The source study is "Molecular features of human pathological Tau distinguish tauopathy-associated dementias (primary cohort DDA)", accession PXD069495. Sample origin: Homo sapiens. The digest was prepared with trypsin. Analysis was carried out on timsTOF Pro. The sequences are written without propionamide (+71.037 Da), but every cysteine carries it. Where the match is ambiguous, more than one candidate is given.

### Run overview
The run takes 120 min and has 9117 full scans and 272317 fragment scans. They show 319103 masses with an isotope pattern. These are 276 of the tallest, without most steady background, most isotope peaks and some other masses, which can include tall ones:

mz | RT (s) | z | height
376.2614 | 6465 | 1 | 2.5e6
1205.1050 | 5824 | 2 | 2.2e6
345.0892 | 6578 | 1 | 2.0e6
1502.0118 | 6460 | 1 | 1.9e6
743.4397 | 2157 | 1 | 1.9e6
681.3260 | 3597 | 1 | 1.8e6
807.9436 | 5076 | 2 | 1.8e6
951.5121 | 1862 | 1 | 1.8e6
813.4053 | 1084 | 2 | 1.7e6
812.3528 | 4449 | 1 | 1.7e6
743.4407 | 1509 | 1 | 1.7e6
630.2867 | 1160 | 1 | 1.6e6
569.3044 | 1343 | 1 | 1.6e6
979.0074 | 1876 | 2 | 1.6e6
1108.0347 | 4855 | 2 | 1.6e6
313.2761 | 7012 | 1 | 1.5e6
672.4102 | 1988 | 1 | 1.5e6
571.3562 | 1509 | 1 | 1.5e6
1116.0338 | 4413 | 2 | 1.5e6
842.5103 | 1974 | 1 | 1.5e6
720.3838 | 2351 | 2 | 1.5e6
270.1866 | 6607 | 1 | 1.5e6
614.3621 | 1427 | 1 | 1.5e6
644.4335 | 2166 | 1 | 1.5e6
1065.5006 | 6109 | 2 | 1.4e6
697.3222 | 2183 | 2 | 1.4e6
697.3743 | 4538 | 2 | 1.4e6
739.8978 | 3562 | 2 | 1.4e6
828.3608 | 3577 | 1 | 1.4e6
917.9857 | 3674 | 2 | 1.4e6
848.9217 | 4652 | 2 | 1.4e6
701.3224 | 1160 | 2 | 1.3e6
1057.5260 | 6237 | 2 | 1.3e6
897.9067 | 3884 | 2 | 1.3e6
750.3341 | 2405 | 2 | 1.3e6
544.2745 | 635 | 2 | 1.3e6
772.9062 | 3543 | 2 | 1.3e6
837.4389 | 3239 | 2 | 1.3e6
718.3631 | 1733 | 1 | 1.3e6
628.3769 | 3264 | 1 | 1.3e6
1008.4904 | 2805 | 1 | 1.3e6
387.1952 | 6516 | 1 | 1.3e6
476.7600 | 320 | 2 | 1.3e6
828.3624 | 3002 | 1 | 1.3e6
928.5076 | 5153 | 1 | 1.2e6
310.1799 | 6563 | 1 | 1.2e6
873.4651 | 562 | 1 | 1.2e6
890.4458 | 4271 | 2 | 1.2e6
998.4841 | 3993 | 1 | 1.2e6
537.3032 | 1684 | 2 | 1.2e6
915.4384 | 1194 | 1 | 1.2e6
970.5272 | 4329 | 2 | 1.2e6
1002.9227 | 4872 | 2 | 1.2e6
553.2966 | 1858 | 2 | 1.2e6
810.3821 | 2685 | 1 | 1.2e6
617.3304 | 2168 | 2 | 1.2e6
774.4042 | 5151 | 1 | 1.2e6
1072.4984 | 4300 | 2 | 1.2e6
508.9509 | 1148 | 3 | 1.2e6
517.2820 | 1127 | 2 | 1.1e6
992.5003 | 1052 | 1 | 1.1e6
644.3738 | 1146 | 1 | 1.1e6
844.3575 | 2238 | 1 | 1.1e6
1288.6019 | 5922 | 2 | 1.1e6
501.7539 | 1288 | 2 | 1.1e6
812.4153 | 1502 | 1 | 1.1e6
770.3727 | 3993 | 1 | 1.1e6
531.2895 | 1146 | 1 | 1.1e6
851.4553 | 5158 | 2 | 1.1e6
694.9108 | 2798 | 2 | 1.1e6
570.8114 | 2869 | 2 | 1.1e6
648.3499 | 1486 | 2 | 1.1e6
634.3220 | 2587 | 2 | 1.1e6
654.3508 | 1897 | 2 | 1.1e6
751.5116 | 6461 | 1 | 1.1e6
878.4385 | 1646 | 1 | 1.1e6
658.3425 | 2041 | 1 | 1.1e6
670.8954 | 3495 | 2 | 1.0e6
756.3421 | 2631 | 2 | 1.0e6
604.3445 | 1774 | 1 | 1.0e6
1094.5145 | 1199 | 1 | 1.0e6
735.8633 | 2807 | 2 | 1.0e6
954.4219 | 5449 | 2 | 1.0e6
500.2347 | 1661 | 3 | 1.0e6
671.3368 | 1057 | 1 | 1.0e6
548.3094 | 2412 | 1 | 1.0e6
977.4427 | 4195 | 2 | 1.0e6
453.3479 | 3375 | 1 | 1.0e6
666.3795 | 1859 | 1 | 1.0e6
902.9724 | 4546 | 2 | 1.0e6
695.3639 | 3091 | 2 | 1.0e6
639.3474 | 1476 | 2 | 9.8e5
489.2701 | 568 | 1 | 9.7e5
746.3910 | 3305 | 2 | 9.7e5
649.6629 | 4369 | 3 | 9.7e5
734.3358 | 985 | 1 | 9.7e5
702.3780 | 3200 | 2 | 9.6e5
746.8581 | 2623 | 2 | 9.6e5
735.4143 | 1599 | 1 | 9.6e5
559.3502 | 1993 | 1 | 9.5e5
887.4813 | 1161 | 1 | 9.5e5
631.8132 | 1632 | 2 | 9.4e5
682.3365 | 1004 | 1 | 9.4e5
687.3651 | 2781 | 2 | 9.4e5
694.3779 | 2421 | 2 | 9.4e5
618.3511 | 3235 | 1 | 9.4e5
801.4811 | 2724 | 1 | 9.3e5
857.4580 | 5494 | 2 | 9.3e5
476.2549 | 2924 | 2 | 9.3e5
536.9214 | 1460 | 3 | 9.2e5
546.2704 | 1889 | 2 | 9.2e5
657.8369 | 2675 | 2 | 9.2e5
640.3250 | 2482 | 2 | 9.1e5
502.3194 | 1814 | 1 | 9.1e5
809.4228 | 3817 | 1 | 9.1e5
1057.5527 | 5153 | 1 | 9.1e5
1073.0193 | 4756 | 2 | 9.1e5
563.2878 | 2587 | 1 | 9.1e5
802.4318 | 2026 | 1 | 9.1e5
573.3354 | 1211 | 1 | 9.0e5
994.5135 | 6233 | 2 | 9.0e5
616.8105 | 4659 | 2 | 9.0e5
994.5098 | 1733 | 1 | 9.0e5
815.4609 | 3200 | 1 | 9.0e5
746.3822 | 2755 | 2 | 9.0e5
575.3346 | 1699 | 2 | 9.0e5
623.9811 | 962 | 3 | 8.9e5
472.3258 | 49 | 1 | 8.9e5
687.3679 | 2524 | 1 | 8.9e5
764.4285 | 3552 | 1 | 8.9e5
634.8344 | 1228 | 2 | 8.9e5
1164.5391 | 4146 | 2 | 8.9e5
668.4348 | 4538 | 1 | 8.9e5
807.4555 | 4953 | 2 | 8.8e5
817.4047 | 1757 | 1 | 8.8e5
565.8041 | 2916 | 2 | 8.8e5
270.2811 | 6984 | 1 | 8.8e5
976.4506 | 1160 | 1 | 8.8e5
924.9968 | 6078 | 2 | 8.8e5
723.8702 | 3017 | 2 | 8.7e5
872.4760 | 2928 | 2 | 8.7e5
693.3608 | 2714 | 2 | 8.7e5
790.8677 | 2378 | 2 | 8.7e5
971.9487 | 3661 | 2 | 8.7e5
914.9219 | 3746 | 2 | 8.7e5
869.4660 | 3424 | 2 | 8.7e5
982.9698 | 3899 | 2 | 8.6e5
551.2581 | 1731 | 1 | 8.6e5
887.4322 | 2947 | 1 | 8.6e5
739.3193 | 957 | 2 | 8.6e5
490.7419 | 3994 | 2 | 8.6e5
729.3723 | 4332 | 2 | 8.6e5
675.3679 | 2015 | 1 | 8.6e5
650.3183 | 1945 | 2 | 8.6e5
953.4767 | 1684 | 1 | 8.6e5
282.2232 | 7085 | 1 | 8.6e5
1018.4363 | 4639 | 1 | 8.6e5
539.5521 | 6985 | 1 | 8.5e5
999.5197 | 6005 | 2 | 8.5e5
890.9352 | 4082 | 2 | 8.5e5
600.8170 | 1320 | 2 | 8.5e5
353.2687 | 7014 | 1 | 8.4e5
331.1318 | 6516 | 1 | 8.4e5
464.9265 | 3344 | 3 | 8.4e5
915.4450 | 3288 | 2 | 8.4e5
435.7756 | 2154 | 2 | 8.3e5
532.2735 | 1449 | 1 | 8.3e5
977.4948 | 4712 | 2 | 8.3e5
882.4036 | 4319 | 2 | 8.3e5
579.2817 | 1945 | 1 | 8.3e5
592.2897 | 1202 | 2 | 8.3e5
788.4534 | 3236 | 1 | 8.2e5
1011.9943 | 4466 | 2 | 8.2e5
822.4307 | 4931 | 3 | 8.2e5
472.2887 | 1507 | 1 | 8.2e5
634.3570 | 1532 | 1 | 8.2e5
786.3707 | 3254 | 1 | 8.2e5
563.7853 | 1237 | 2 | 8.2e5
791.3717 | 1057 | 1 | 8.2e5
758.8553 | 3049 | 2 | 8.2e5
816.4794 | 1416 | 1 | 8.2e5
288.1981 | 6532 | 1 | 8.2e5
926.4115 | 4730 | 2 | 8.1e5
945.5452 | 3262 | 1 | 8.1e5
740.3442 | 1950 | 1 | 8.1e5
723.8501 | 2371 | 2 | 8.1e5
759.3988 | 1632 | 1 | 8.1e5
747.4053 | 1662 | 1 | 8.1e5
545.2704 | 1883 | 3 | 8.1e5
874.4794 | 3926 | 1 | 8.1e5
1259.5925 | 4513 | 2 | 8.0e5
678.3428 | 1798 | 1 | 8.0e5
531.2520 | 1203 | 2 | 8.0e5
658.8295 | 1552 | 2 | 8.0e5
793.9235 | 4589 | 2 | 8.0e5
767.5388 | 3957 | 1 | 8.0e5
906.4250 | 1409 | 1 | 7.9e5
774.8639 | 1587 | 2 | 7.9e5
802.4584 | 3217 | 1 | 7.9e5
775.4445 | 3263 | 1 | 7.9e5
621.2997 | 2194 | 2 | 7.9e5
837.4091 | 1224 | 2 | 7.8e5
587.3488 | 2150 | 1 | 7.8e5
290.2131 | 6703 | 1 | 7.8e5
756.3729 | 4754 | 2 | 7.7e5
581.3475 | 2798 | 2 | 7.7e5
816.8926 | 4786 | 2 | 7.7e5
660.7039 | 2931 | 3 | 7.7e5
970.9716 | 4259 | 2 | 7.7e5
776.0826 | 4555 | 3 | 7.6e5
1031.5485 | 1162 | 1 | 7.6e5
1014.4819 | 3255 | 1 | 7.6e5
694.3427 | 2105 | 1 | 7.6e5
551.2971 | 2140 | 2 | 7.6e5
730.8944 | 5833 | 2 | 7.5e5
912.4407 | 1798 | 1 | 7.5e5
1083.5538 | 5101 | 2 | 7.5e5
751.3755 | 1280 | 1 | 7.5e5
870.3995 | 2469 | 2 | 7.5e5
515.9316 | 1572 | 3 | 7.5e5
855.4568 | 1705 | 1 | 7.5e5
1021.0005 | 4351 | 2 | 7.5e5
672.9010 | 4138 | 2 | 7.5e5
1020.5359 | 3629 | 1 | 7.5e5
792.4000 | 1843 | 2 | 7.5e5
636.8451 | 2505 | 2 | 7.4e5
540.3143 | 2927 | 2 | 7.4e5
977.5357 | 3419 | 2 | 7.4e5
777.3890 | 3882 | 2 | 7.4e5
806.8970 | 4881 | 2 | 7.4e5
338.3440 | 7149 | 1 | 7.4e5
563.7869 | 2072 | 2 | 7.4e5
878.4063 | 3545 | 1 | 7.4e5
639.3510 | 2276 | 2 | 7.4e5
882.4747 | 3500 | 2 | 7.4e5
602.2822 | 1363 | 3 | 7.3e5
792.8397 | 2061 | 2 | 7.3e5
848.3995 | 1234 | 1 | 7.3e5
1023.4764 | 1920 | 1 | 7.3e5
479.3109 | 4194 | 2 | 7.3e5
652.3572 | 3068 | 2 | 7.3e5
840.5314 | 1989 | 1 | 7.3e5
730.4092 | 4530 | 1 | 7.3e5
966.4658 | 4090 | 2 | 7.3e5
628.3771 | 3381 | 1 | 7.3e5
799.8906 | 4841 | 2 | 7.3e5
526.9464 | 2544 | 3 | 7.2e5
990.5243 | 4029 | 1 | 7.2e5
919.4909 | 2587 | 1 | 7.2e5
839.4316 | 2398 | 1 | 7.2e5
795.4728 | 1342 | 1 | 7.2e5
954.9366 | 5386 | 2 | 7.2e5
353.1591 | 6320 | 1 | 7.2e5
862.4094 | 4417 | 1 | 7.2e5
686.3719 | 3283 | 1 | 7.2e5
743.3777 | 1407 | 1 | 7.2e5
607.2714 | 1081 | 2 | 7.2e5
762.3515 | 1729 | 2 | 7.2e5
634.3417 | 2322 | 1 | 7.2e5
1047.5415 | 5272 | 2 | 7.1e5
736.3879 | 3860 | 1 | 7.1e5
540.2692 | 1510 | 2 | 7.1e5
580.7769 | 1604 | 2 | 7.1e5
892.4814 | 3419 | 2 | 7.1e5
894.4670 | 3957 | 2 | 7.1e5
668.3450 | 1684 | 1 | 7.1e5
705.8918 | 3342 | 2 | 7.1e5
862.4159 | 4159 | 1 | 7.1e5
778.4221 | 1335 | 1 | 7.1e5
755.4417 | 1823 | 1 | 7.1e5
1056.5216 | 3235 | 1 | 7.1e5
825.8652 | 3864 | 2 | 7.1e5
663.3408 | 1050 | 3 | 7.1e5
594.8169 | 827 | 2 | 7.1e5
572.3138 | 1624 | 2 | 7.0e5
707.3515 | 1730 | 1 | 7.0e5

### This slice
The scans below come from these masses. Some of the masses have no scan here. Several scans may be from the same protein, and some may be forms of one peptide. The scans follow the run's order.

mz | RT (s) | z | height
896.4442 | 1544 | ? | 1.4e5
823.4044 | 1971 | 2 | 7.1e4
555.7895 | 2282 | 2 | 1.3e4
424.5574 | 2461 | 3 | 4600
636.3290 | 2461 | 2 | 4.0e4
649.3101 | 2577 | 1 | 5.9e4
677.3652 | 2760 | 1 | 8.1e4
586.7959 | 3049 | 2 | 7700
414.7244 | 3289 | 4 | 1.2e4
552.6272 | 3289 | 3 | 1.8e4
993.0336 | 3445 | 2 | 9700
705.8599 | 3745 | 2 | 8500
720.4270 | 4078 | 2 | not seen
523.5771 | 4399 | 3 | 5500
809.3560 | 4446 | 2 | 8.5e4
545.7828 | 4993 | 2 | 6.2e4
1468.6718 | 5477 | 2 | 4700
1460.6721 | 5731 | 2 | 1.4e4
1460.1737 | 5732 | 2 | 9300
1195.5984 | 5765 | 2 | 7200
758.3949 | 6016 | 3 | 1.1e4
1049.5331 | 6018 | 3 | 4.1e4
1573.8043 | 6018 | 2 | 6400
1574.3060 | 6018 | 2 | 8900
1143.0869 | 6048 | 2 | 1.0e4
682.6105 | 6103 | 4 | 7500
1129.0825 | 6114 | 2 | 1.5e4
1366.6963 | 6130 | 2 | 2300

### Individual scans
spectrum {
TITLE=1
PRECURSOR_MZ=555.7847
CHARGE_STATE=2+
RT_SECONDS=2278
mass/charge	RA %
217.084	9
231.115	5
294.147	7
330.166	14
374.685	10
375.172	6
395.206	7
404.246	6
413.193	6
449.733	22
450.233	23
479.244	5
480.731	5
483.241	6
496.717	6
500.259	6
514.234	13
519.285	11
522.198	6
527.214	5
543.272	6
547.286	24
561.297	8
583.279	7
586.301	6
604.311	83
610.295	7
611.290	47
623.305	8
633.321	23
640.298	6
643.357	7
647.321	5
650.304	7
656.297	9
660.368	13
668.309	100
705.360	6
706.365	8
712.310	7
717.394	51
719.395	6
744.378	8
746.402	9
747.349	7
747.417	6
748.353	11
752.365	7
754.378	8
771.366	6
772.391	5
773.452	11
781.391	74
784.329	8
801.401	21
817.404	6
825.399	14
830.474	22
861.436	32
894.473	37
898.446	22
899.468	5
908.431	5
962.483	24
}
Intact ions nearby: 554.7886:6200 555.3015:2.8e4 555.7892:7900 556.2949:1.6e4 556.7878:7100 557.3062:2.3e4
Assignment: SELLGPYGM(ox)K 0.99
From: Nck-associated protein 1 (NCKAP1, Q9Y2A7)
Assignments: {"b2": 217.084, "y2": 294.147, "b3": 330.166, "y4-64": 450.233, "y4": 514.234, "y5-64": 547.286, "y6-64": 604.311, "y5": 611.290, "y6": 668.309, "y7-64": 717.394, "y7": 781.391, "b8": 817.404, "y8-64": 830.474, "y8": 894.473}

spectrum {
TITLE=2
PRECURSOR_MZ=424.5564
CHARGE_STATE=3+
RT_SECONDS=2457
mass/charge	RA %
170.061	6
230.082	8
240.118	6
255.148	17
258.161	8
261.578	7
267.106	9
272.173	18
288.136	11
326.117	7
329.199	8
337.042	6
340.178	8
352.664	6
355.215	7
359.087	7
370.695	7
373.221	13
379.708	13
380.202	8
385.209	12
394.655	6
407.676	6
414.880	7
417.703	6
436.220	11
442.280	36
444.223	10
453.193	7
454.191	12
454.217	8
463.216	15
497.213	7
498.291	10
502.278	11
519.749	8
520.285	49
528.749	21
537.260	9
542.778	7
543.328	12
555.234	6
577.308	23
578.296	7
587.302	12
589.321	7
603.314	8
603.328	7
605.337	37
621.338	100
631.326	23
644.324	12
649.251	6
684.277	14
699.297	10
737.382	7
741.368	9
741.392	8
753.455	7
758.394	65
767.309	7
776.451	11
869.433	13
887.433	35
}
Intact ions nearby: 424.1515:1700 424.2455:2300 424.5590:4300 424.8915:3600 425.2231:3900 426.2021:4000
Assignment: VVWEHTFTPR 0.99
From: Nck-associated protein 1 (NCKAP1, Q9Y2A7)
Assignments: {"y2-17": 255.148, "y2": 272.173, "y3-18": 355.215, "y6-18^2": 370.695, "y3": 373.221, "y7^2": 444.223, "y4-18": 502.278, "y4": 520.285, "y8-17^2": 528.749, "y8^2": 537.260, "y5-18": 603.328, "y5": 621.338, "y6-17": 741.368, "y6": 758.394, "y7-18": 869.433, "y7": 887.433}

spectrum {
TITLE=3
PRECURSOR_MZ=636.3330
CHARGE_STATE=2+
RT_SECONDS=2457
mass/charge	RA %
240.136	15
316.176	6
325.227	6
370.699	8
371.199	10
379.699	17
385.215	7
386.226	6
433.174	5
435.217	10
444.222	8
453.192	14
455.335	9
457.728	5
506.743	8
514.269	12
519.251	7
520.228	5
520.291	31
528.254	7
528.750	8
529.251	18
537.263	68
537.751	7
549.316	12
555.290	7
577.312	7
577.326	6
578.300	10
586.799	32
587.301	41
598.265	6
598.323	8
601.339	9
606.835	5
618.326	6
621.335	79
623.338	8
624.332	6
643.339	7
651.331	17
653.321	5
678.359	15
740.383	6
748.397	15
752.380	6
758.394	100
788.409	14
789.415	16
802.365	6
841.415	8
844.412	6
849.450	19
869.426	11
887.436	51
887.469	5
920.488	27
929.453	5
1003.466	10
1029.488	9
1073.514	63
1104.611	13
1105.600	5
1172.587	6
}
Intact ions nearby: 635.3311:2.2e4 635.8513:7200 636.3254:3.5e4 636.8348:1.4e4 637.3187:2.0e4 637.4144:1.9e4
Same neutral mass as scan 2, at another charge and at about the same time. Recurring here: scan 2's y4, y5, y6, y7, y7^2 and y8^2.
Assignment: VVWEHTFTPR 0.99
From: Nck-associated protein 1 (NCKAP1, Q9Y2A7)
Assignments: {"y6-18^2": 370.699, "y6^2": 379.699, "y7-18^2": 435.217, "y7^2": 444.222, "int(WEH)": 453.192, "b4": 514.269, "y4": 520.291, "y8-18^2": 528.254, "y8-17^2": 528.750, "y8^2": 537.263, "y9^2": 586.799, "y9^2+i": 587.301, "y5": 621.335, "b5": 651.331, "y6-18": 740.383, "b6": 752.380, "y6": 758.394, "y7-18": 869.426, "y7": 887.436, "y8": 1073.514, "y9": 1172.587}

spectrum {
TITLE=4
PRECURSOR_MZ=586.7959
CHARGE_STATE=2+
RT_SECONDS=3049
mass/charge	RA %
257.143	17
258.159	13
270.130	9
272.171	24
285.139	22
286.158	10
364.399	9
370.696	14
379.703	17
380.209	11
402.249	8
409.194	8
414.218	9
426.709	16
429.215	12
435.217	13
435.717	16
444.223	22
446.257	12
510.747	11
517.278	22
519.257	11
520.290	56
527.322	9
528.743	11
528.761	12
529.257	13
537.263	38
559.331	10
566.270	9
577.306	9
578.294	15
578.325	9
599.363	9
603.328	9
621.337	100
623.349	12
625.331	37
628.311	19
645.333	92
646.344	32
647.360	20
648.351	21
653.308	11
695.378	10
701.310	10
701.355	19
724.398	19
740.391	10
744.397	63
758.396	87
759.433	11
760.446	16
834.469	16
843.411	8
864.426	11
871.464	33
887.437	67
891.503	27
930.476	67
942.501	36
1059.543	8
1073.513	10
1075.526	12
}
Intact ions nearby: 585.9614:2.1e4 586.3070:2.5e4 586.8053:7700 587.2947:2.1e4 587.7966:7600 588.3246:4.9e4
Compared with scan 2, the neutral mass is about 99.07 Da lighter. Shared peaks include scan 2's y2, y4, y5, y6, y7, y7^2 and y8^2.
Assignment: VWEHTFTPR 0.99
From: Nck-associated protein 1 (NCKAP1, Q9Y2A7)
Assignments: {"a2": 258.159, "y2": 272.171, "b2": 286.158, "y6-18^2": 370.696, "y6^2": 379.703, "y7-18^2": 435.217, "y7-17^2": 435.717, "y7^2": 444.223, "y4": 520.290, "y8-17^2": 528.743, "y8^2": 537.263, "parent-17^2": 578.294, "y5-18": 603.328, "y5": 621.337, "b5": 653.308, "y6-18": 740.391, "y6": 758.396, "y7": 887.437, "y8": 1073.513}

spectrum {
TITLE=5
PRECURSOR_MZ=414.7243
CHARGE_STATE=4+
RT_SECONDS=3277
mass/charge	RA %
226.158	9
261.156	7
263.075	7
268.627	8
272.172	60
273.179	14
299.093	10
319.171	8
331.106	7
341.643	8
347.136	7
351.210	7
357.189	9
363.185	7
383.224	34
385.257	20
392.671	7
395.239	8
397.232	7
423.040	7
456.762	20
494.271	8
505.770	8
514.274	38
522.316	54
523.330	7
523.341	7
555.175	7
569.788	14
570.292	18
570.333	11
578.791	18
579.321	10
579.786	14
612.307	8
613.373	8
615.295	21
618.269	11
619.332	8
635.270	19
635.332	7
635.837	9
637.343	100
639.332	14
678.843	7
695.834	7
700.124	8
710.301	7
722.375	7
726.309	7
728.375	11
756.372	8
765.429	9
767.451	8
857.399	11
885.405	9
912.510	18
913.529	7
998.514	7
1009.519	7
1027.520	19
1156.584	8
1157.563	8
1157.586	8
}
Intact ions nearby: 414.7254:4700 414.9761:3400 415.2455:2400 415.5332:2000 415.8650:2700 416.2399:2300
Assignment: LVSSIEDFKDHIPR 0.99
From: Nck-associated protein 1 (NCKAP1, Q9Y2A7)
Assignments: {"y2": 272.172, "y5^2": 319.171, "y6^2": 383.224, "y3": 385.257, "y7^2": 456.762, "int(KDHI)": 494.271, "y8^2": 514.274, "y4": 522.316, "y9-18^2": 569.788, "y9-18^2+i": 570.292, "y9^2": 578.791, "y5-18": 619.332, "y10^2": 635.332, "y10^2+i": 635.837, "y5": 637.343, "y11^2": 678.843, "y12^2": 722.375, "y6": 765.429, "y7": 912.510, "y8-18": 1009.519, "y8": 1027.520, "y9": 1156.584, "y9+i": 1157.586}

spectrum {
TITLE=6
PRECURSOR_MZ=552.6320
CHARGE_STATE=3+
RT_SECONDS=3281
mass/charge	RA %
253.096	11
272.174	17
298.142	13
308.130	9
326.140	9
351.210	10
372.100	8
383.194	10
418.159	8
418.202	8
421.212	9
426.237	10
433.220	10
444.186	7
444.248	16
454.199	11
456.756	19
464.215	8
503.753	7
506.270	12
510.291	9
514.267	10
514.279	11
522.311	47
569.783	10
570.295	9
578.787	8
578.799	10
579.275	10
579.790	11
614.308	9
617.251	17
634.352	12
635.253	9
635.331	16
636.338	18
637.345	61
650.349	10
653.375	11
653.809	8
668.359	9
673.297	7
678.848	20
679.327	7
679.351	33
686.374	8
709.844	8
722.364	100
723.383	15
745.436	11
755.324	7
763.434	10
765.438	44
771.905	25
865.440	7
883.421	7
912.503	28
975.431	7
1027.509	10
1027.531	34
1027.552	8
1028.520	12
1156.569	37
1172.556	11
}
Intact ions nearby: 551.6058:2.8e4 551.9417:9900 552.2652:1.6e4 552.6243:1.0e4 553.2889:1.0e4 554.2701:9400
Same neutral mass as scan 5, in a different charge state and at about the same time. Shared peaks include scan 5's y7^2, y8, y8^2, y9, y9^2, y10^2, y11^2 and y12^2.
Assignment: LVSSIEDFKDHIPR 0.99
From: Nck-associated protein 1 (NCKAP1, Q9Y2A7)
Assignments: {"y2": 272.174, "y7^2": 456.756, "y8^2": 514.267, "y4": 522.311, "y9-18^2": 569.783, "y9^2": 578.787, "y10^2": 635.331, "y5": 637.345, "y11^2": 678.848, "y12^2": 722.364, "y6": 765.438, "y13^2": 771.905, "y7": 912.503, "y8": 1027.531, "y9": 1156.569}

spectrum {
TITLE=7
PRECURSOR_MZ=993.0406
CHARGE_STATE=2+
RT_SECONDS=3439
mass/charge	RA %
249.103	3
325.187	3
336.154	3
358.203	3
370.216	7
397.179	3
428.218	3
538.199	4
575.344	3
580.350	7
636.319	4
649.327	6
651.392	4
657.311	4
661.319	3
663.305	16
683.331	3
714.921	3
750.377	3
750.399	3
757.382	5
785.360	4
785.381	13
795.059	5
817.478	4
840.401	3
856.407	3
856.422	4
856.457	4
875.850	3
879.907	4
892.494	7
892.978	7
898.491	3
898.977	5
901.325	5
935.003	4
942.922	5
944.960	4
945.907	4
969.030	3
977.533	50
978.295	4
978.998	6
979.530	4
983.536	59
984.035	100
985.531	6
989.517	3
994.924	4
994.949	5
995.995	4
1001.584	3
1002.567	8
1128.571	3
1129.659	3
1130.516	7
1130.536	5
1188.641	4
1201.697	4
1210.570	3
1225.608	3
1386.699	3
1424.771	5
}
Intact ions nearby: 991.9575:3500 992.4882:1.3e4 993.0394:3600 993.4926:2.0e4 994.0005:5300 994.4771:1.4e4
Assignment: unidentified

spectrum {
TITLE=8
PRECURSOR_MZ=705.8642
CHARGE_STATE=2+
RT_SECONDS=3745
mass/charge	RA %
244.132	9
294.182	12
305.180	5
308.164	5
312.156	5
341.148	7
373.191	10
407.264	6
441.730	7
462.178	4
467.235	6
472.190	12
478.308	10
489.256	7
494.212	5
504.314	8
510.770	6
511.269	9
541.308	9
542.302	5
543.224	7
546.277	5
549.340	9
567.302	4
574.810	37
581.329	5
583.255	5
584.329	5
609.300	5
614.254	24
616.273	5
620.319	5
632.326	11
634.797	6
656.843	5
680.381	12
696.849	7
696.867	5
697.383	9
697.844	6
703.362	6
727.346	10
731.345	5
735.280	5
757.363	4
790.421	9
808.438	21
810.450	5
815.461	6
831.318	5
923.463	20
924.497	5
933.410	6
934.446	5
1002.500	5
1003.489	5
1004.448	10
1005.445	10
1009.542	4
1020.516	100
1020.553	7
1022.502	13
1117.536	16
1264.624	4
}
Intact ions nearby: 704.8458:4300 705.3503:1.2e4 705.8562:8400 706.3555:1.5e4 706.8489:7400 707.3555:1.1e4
Assignment: FDKPDQMAALFK 0.99
From: Nck-associated protein 1 (NCKAP1, Q9Y2A7)
Assignments: {"y2": 294.182, "int(PDQ)": 341.148, "b3-18": 373.191, "y3": 407.264, "int(PDQM)": 472.190, "y4": 478.308, "b9-17^2": 494.212, "y9^2": 510.770, "int(PDQMA)": 543.224, "y5": 549.340, "y10^2": 574.810, "y11^2": 632.326, "y6": 680.381, "parent-18^2": 696.849, "b6": 731.345, "y7": 808.438, "y8": 923.463, "b8": 933.410, "y9-18": 1002.500, "y9-17": 1003.489, "b9": 1004.448, "b9+i": 1005.445, "y9": 1020.516, "b10": 1117.536, "b11": 1264.624}

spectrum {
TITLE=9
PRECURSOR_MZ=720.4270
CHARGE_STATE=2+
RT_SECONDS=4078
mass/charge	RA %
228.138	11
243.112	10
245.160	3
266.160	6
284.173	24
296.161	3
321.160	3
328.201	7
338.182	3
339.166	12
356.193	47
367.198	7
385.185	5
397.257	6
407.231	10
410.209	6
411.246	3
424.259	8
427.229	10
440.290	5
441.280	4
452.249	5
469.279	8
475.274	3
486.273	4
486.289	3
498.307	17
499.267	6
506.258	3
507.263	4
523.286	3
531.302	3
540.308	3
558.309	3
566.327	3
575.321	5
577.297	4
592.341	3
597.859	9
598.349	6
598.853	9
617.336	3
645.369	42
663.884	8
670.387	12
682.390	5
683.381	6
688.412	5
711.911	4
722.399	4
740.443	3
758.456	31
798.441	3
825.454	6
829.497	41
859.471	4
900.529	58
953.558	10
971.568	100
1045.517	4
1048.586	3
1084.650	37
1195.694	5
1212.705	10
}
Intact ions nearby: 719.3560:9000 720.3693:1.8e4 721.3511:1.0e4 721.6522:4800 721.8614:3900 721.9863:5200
Assignment: INQIAAALFTIHK 0.99
From: Nck-associated protein 1 (NCKAP1, Q9Y2A7)
Assignments: {"b2": 228.138, "y2-18": 266.160, "y2": 284.173, "a3": 328.201, "b3-18": 338.182, "b3-17": 339.166, "b3": 356.193, "y3": 397.257, "int(NQIA)": 427.229, "a4": 441.280, "b4-17": 452.249, "b4": 469.279, "y9^2": 486.289, "y4": 498.307, "int(FTIH)": 499.267, "b5-17": 523.286, "b5": 540.308, "y11-18^2": 597.859, "y11-17^2": 598.349, "y11-17^2+i": 598.853, "y5": 645.369, "y12^2": 663.884, "b7": 682.390, "parent-17^2": 711.911, "y6-18": 740.443, "y6": 758.456, "y7": 829.497, "y8": 900.529, "y9-18": 953.558, "y9": 971.568, "y10": 1084.650, "y11-17": 1195.694, "y11": 1212.705}

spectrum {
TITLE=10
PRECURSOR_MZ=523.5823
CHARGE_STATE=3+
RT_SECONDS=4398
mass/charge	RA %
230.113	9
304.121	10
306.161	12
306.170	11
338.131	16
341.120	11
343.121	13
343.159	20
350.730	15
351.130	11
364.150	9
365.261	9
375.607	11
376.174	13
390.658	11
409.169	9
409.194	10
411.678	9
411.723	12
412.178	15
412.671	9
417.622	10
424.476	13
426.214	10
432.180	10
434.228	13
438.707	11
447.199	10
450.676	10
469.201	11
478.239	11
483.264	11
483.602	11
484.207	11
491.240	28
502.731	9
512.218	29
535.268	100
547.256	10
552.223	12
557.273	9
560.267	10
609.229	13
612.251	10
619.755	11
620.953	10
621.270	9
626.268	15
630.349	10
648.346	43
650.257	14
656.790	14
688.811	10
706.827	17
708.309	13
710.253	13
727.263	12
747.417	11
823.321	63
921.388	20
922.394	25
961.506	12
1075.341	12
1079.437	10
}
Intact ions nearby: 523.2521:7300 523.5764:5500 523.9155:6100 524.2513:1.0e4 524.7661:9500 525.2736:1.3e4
Assignment: LVVENVDVLTQMR with an iron(III) ion in place of three protons (+52.911 Da) (unlocalised) 0.40
From: Nck-associated protein 1 (NCKAP1, Q9Y2A7), if the peptide is right
Assignments: {"y2": 306.161, "y4": 535.268, "y5-18": 630.349, "y5": 648.346, "y6": 747.417, "b8": 921.388, "y8": 961.506}

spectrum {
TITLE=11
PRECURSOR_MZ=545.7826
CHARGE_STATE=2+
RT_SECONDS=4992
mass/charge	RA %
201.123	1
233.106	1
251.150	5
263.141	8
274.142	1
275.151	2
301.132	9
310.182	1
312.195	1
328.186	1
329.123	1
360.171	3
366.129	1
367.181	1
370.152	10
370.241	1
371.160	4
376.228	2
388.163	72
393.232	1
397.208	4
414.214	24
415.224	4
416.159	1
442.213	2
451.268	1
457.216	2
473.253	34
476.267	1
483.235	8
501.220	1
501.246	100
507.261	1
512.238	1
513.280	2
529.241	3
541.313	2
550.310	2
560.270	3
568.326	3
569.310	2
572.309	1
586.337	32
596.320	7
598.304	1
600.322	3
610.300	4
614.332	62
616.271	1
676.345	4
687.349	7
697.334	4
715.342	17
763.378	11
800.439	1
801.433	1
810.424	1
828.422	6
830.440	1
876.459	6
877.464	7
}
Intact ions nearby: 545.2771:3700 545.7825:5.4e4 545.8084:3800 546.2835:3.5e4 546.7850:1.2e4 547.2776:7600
Assignment: DVLSYHIPF 0.90
From: Nck-associated protein 1 (NCKAP1, Q9Y2A7)
Assignments: {"y2": 263.141, "b3-18": 310.182, "b3": 328.186, "y3": 376.228, "b4-18": 397.208, "b4": 415.224, "y4": 513.280, "b5-18": 560.270, "y5": 676.345, "a6": 687.349, "b6-18": 697.334, "b6": 715.342, "y6": 763.378, "b7-18": 810.424, "b7": 828.422, "y7": 876.459}

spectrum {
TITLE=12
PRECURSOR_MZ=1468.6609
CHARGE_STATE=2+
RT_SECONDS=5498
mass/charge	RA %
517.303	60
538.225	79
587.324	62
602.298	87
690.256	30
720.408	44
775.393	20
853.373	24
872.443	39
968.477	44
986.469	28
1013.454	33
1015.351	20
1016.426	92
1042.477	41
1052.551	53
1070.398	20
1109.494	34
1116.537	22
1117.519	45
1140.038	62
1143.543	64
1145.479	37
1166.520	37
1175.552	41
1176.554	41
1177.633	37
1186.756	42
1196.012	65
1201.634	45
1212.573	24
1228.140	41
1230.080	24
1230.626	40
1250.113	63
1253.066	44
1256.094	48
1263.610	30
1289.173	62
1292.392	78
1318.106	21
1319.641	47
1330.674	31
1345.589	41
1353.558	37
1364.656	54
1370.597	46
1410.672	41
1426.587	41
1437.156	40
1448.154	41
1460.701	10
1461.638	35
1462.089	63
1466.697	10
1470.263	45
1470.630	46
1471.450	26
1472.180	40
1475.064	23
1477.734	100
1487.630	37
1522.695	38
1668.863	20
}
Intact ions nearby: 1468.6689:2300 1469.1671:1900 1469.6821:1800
Assignment: AFVN(deam)LPTENELTFNAEEYSDISEM(ox)R 0.60; AFVNLPTEN(deam)ELTFNAEEYSDISEM(ox)R 0.15
From: Nck-associated protein 1 (NCKAP1, Q9Y2A7), if the peptide is right
Assignments, taking the likeliest candidate: {"y4": 538.225, "y7": 853.373, "y8": 1016.426, "b10": 1116.537, "y9": 1145.479, "y20^2": 1196.012, "b11-17": 1212.573, "b12": 1330.674, "b13-17": 1460.701, "b13": 1477.734}

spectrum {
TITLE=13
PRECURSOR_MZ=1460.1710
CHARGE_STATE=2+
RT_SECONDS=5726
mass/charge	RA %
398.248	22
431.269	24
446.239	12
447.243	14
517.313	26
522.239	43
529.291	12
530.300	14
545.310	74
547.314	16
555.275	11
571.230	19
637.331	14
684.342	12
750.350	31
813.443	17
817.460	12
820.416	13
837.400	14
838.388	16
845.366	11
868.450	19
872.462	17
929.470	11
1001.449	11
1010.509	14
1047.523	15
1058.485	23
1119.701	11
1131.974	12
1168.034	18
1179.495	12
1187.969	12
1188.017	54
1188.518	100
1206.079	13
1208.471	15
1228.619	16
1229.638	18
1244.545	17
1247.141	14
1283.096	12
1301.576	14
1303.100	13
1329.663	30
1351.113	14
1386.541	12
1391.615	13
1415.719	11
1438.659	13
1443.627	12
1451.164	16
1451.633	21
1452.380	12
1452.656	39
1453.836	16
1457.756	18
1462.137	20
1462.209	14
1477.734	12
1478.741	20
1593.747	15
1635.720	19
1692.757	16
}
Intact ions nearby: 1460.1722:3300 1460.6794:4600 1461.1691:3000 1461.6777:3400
Assignment: AFVNLPTENELTFNAEEYSDISEMR 0.90
From: Nck-associated protein 1 (NCKAP1, Q9Y2A7)
Assignments: {"a5": 517.313, "y4": 522.239, "b5": 545.310, "y6": 750.350, "b8": 872.462, "y20-17^2": 1179.495, "y20^2": 1188.017, "y20^2+i": 1188.518, "b11": 1228.619, "y21^2": 1244.545, "y22^2": 1301.576, "b12": 1329.663, "y23^2": 1351.113, "y12": 1443.627, "parent-18^2": 1451.164, "parent-17^2": 1451.633}

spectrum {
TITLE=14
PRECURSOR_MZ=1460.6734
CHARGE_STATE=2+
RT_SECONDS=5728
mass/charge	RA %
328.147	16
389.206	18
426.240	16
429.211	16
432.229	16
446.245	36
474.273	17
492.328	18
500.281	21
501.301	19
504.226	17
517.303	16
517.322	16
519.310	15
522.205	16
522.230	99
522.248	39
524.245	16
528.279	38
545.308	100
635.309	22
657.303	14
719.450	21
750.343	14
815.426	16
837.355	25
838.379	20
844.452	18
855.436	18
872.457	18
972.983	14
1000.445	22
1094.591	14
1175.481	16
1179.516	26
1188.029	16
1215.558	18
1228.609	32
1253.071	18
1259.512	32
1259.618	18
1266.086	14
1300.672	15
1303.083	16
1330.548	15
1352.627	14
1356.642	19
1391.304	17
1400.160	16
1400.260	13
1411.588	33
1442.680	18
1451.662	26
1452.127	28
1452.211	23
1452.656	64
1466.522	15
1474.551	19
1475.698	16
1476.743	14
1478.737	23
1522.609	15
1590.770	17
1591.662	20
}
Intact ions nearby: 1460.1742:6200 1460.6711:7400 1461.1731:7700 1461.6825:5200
Assignment: none found

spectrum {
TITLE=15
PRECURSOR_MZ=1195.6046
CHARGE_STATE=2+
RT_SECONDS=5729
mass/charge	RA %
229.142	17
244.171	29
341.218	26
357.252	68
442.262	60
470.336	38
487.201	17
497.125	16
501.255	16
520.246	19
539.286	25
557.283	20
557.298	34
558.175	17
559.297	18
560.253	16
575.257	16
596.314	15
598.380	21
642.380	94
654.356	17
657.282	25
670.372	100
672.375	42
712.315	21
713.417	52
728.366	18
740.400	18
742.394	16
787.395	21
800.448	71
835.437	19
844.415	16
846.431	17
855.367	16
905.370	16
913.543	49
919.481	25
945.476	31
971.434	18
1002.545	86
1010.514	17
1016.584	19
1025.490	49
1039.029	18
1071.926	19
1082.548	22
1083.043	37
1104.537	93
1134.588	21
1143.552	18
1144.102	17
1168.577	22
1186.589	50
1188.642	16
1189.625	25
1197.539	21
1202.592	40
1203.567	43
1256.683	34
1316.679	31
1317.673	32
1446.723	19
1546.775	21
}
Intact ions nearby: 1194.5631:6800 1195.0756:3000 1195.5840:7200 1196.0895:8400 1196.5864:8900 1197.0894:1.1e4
Assignment: NLITDICTEQCTLSDQLLPK 0.99
From: Nck-associated protein 1 (NCKAP1, Q9Y2A7)
Assignments: {"b3": 341.218, "y3": 357.252, "b4": 442.262, "y4": 470.336, "b5-18": 539.286, "b5": 557.298, "a6": 642.380, "b6": 670.372, "y6": 713.417, "y7": 800.448, "b7": 844.415, "y8": 913.543, "b8": 945.476, "y17^2": 1025.490, "parent-18^2": 1186.589, "y10": 1188.642, "b10": 1202.592, "y11": 1316.679, "y11+i": 1317.673, "y13": 1546.775}

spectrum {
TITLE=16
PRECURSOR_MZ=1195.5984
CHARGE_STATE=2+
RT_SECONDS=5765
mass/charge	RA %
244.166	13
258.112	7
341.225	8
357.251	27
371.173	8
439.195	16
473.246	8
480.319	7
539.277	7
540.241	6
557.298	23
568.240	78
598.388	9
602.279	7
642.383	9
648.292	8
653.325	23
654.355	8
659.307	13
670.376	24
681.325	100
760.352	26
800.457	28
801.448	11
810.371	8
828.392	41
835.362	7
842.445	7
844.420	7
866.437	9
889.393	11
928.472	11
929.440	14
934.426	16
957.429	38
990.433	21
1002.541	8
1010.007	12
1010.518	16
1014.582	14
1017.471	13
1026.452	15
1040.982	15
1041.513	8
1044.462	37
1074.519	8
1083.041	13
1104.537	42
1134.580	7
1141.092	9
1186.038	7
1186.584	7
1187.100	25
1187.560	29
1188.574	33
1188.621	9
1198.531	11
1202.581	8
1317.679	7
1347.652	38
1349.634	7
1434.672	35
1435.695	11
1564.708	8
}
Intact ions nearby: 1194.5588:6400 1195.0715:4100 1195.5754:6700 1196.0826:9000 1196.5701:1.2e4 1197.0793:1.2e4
Same precursor as scan 15. Recurring here: scan 15's b3, b5, b6, b7, b10, y3, y7 and y10.
Assignment: NLITDICTEQCTLSDQLLPK 0.99
From: Nck-associated protein 1 (NCKAP1, Q9Y2A7)
Assignments: {"y2": 244.166, "b3": 341.225, "y3": 357.251, "b5-18": 539.277, "b5": 557.298, "y5": 598.388, "a6": 642.383, "b6": 670.376, "y7": 800.457, "b7": 844.420, "y9": 1014.582, "b9": 1074.519, "parent-18^2": 1186.584, "parent-17^2": 1187.100, "y10": 1188.621, "b10": 1202.581}
Probable co-eluting peptide: FYQEIFESPFLTETGEYYK (2+, m/z 1196.06): b4 568.240, y5 659.307, b5 681.325, y6 760.352, b6 828.392, y7 889.393, y11 1347.652

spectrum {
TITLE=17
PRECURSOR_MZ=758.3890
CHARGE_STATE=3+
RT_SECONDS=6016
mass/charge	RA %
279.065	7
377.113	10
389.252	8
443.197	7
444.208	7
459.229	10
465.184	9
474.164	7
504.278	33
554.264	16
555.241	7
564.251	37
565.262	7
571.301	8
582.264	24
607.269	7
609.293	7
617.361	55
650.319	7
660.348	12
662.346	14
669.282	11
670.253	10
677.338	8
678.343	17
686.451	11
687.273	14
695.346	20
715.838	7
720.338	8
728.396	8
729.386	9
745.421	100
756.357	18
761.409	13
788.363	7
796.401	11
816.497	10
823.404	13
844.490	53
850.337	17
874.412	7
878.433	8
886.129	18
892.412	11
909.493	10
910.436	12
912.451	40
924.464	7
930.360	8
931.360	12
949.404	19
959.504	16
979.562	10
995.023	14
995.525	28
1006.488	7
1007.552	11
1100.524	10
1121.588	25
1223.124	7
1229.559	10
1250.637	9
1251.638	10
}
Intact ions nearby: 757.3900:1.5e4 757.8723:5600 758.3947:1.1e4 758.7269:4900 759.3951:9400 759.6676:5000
Assignment: AYM(ox)TVLQSIENYVQIDITR 0.99
From: Nck-associated protein 1 (NCKAP1, Q9Y2A7)
Assignments: {"y3": 389.252, "int(SIEN)": 444.208, "b4-18": 465.184, "y4": 504.278, "a5": 554.264, "b5-18": 564.251, "b5": 582.264, "y5": 617.361, "b6-18": 677.338, "b6": 695.346, "y6-17": 728.396, "y6": 745.421, "b7": 823.404, "y7": 844.490, "b8": 910.436, "b9-17": 1006.488, "y8": 1007.552, "y9": 1121.588, "y10": 1250.637, "y10+i": 1251.638}

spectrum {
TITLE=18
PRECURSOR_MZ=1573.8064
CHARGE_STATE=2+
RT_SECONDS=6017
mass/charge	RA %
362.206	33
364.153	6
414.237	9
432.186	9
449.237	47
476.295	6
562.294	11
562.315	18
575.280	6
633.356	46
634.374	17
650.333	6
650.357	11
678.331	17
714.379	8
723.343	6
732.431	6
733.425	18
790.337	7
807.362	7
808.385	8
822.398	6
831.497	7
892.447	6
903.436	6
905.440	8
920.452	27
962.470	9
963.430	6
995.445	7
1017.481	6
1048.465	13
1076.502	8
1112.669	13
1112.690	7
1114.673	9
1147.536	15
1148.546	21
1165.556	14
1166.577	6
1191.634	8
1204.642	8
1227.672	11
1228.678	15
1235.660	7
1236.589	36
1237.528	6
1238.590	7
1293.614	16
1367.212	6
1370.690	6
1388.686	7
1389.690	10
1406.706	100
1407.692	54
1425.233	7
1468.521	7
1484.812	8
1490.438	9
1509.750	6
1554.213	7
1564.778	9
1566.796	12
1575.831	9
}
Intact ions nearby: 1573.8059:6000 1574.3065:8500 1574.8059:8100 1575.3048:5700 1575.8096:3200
Assignment: VAMNVYELSSAAGLPCEIDPALVVALSSQK 0.99
From: Nck-associated protein 1 (NCKAP1, Q9Y2A7)
Assignments: {"y3": 362.206, "y4": 449.237, "y5": 562.315, "y6": 633.356, "a6": 650.333, "b6": 678.331, "y7": 732.431, "b7-17": 790.337, "b7": 807.362, "y8": 831.497, "b8-17": 903.436, "b8": 920.452, "b10-18": 1076.502, "y11": 1112.669, "b11-18": 1147.536, "b11-17": 1148.546, "b11": 1165.556, "y12": 1227.672, "y12+i": 1228.678, "b12": 1236.589, "b13": 1293.614, "b14-18": 1388.686, "b14-17": 1389.690, "b14": 1406.706, "parent-18^2": 1564.778}

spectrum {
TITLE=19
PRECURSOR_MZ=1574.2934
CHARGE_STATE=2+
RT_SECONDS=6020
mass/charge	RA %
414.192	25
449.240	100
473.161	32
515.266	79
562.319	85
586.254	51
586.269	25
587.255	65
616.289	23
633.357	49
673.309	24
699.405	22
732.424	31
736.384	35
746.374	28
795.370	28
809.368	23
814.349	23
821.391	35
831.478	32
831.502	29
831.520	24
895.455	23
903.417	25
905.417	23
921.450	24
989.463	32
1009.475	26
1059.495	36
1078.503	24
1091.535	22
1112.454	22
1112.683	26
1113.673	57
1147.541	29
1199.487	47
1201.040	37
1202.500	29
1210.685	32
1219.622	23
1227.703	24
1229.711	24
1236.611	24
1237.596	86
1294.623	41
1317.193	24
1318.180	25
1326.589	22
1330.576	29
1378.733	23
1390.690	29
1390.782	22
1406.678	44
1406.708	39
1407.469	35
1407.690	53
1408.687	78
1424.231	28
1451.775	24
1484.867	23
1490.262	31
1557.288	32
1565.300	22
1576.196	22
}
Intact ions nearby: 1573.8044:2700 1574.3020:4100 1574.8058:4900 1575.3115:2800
Assignment: no reliable match

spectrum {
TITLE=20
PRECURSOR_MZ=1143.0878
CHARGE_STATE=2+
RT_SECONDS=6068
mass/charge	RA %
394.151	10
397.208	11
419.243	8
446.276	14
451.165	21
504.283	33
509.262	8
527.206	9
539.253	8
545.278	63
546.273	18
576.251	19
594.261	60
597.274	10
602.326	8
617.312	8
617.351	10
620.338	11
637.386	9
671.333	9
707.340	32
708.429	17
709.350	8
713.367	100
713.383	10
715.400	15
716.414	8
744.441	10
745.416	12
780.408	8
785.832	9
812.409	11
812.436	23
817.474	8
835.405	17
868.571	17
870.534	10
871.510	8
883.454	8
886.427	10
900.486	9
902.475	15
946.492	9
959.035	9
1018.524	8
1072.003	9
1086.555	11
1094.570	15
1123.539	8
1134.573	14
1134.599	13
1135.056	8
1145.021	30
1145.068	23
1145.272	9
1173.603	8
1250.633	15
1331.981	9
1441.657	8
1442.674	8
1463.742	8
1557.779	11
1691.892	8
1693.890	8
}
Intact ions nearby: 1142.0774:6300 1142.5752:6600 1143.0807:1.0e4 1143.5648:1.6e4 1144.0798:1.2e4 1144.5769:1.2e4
Compared with scan 17, this peptide measures about 12.02 Da heavier. Recurring here: that scan's y4, y5, y6 and y10. Moved by the same mass: that scan's b7 to 835.405.
Assignment: (fo)-AYMTVLQSIENYVQIDITR 0.85
From: Nck-associated protein 1 (NCKAP1, Q9Y2A7)
Assignments: {"b3": 394.151, "y4": 504.283, "b5-18": 576.251, "b5": 594.261, "y10-17^2": 617.312, "y5": 617.351, "b6": 707.340, "y6": 745.416, "b7": 835.405, "y16^2": 946.492, "parent-17^2": 1134.573, "y10": 1250.633, "b12": 1441.657, "y14": 1691.892}

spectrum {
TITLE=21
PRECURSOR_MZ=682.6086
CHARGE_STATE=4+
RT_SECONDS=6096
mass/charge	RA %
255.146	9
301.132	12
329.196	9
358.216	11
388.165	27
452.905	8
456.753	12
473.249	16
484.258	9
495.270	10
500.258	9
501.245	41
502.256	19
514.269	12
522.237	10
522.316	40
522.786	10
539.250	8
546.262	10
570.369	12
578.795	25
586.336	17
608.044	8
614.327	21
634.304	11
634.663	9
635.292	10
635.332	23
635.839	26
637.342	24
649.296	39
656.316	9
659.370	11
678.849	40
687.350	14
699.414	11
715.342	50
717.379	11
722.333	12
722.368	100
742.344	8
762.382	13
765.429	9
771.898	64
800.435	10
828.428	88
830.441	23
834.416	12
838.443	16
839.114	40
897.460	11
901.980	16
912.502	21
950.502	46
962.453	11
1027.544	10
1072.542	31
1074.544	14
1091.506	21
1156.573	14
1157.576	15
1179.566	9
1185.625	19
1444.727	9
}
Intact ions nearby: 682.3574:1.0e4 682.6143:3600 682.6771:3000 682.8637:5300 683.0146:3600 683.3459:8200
Compared with scan 6, the neutral mass is about 1071.53 Da heavier. Recurring here: that scan's y8, y8^2, y9, y9^2, y10^2, y11^2, y12^2 and y13^2.
Assignment: DVLSYHIPFLVSSIEDFKDHIPR 0.99
From: Nck-associated protein 1 (NCKAP1, Q9Y2A7)
Assignments: {"y2-17": 255.146, "int(YH)": 301.132, "y11^3": 452.905, "y7^2": 456.753, "int(HIPF)": 495.270, "int(LSYH)": 501.245, "y8^2": 514.269, "y4": 522.316, "y9^2": 578.795, "y10^2": 635.332, "y10^2+i": 635.839, "y5": 637.342, "y11^2": 678.849, "a6": 687.350, "b6": 715.342, "y18^3": 717.379, "y12^2": 722.368, "y6": 765.429, "y13^2": 771.898, "a7": 800.435, "b7": 828.428, "y21^3": 838.443, "y15^2": 901.980, "y7": 912.502, "y16^2": 950.502, "y8": 1027.544, "b9": 1072.542, "y9": 1156.573, "y9+i": 1157.576, "b10": 1185.625}

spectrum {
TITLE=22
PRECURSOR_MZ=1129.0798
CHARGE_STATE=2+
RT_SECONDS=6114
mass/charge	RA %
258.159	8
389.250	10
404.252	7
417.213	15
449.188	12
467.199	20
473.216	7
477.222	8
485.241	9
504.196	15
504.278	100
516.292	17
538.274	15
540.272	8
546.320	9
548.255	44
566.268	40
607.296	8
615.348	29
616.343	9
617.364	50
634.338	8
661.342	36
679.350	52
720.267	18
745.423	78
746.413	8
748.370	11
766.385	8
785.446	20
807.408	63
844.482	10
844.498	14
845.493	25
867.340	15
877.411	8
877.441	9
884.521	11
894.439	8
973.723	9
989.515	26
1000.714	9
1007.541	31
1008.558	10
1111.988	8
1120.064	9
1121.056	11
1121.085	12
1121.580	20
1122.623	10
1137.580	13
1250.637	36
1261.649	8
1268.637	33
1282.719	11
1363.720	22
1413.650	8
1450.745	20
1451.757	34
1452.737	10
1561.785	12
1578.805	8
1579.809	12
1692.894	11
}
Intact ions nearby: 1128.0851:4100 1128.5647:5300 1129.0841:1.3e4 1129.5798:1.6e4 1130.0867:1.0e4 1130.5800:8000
Relative to scan 17, this peptide measures about 16.00 Da lighter. Recurring here: that scan's y3, y4, y5, y6, y7, y9 and y10. Moved by the same mass: that scan's b5 to 566.268, b6 to 679.350, b7 to 807.408, b8 to 894.439.
Assignment: AYMTVLQSIENYVQIDITR 0.99
From: Nck-associated protein 1 (NCKAP1, Q9Y2A7)
Assignments: {"y2-18": 258.159, "y3": 389.250, "b4-18": 449.188, "b4": 467.199, "y4": 504.278, "b5-18": 548.255, "b5": 566.268, "y5": 617.364, "b6-18": 661.342, "b6": 679.350, "y6": 745.423, "b7": 807.408, "y7": 844.482, "b8-17": 877.411, "b8": 894.439, "b9-18": 989.515, "b9": 1007.541, "parent-18^2": 1120.064, "y9": 1121.580, "y10": 1250.637, "y11": 1363.720, "b12": 1413.650, "y12": 1450.745, "y12+i": 1451.757, "y13-17": 1561.785, "y13": 1578.805, "y13+i": 1579.809}

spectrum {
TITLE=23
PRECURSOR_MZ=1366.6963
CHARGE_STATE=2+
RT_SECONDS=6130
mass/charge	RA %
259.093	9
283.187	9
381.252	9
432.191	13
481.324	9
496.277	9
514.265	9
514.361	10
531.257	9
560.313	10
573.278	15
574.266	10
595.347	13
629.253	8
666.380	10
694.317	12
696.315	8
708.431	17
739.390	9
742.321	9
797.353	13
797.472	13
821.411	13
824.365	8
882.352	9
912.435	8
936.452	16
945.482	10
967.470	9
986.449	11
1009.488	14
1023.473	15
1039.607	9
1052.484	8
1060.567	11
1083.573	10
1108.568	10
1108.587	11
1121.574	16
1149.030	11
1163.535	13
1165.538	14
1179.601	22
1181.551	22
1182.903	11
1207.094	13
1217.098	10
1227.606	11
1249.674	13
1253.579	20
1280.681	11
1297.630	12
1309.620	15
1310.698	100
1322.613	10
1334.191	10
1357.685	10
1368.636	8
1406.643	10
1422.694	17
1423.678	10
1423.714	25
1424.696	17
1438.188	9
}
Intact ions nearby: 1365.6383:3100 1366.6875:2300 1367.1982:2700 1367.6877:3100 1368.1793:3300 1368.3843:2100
Assignment: VAM(ox)NVYELSSAAGLPCEIDPALVVAL 0.90
From: Nck-associated protein 1 (NCKAP1, Q9Y2A7)
Assignments: {"int(PALV)": 381.252, "b4": 432.191, "y5": 514.361, "b5": 531.257, "b6": 694.317, "y8": 797.472, "b8": 936.452, "b9": 1023.473, "y10": 1039.607, "b11-18": 1163.535, "b11": 1181.551, "b13": 1309.620, "y12": 1310.698, "parent-18^2": 1357.685, "b14": 1422.694}

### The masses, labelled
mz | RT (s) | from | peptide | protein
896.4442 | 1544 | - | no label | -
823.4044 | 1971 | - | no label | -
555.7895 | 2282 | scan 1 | SELLGPYGM(ox)K | NCKAP1
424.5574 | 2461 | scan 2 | VVWEHTFTPR | NCKAP1
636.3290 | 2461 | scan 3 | VVWEHTFTPR | NCKAP1
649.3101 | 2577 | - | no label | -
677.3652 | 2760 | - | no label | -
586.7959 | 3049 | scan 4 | VWEHTFTPR | NCKAP1
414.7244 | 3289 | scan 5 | LVSSIEDFKDHIPR | NCKAP1
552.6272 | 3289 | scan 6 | LVSSIEDFKDHIPR | NCKAP1
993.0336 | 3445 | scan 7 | no label | -
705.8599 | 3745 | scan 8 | FDKPDQMAALFK | NCKAP1
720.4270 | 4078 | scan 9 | INQIAAALFTIHK | NCKAP1
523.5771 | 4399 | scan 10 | LVVENVDVLTQMR with an iron(III) ion in place of three protons (+52.911 Da); the site is not settled (only a guess) | NCKAP1, if the peptide is right
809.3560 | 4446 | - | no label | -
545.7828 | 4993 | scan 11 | DVLSYHIPF | NCKAP1
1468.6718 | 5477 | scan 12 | AFVN(deam)LPTENELTFNAEEYSDISEM(ox)R (uncertain) | NCKAP1, if the peptide is right
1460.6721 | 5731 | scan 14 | no label | -
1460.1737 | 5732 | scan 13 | AFVNLPTENELTFNAEEYSDISEMR | NCKAP1
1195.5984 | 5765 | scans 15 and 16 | NLITDICTEQCTLSDQLLPK | NCKAP1
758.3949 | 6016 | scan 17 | AYM(ox)TVLQSIENYVQIDITR | NCKAP1
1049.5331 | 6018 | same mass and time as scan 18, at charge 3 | VAMNVYELSSAAGLPCEIDPALVVALSSQK | NCKAP1
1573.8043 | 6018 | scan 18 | VAMNVYELSSAAGLPCEIDPALVVALSSQK | NCKAP1
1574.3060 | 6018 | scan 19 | no label | -
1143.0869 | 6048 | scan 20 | (fo)-AYMTVLQSIENYVQIDITR | NCKAP1
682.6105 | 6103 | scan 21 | DVLSYHIPFLVSSIEDFKDHIPR | NCKAP1
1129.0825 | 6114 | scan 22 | AYMTVLQSIENYVQIDITR | NCKAP1
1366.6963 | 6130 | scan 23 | VAM(ox)NVYELSSAAGLPCEIDPALVVAL | NCKAP1

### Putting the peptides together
- Scans 1, 2, 3, 4, 5, 6, 8, 9, 11, 13, 15, 16, 17, 18, 20, 21, 22 and 23: 13 peptides of Nck-associated protein 1 (NCKAP1, Q9Y2A7). These scans cover residues 612-631, 696-705, 745-763, 813-837, 840-849, 884-895, 926-948, 954-983 and 1036-1048 of its 1128 residues. Scans 10 and 12 may belong here too.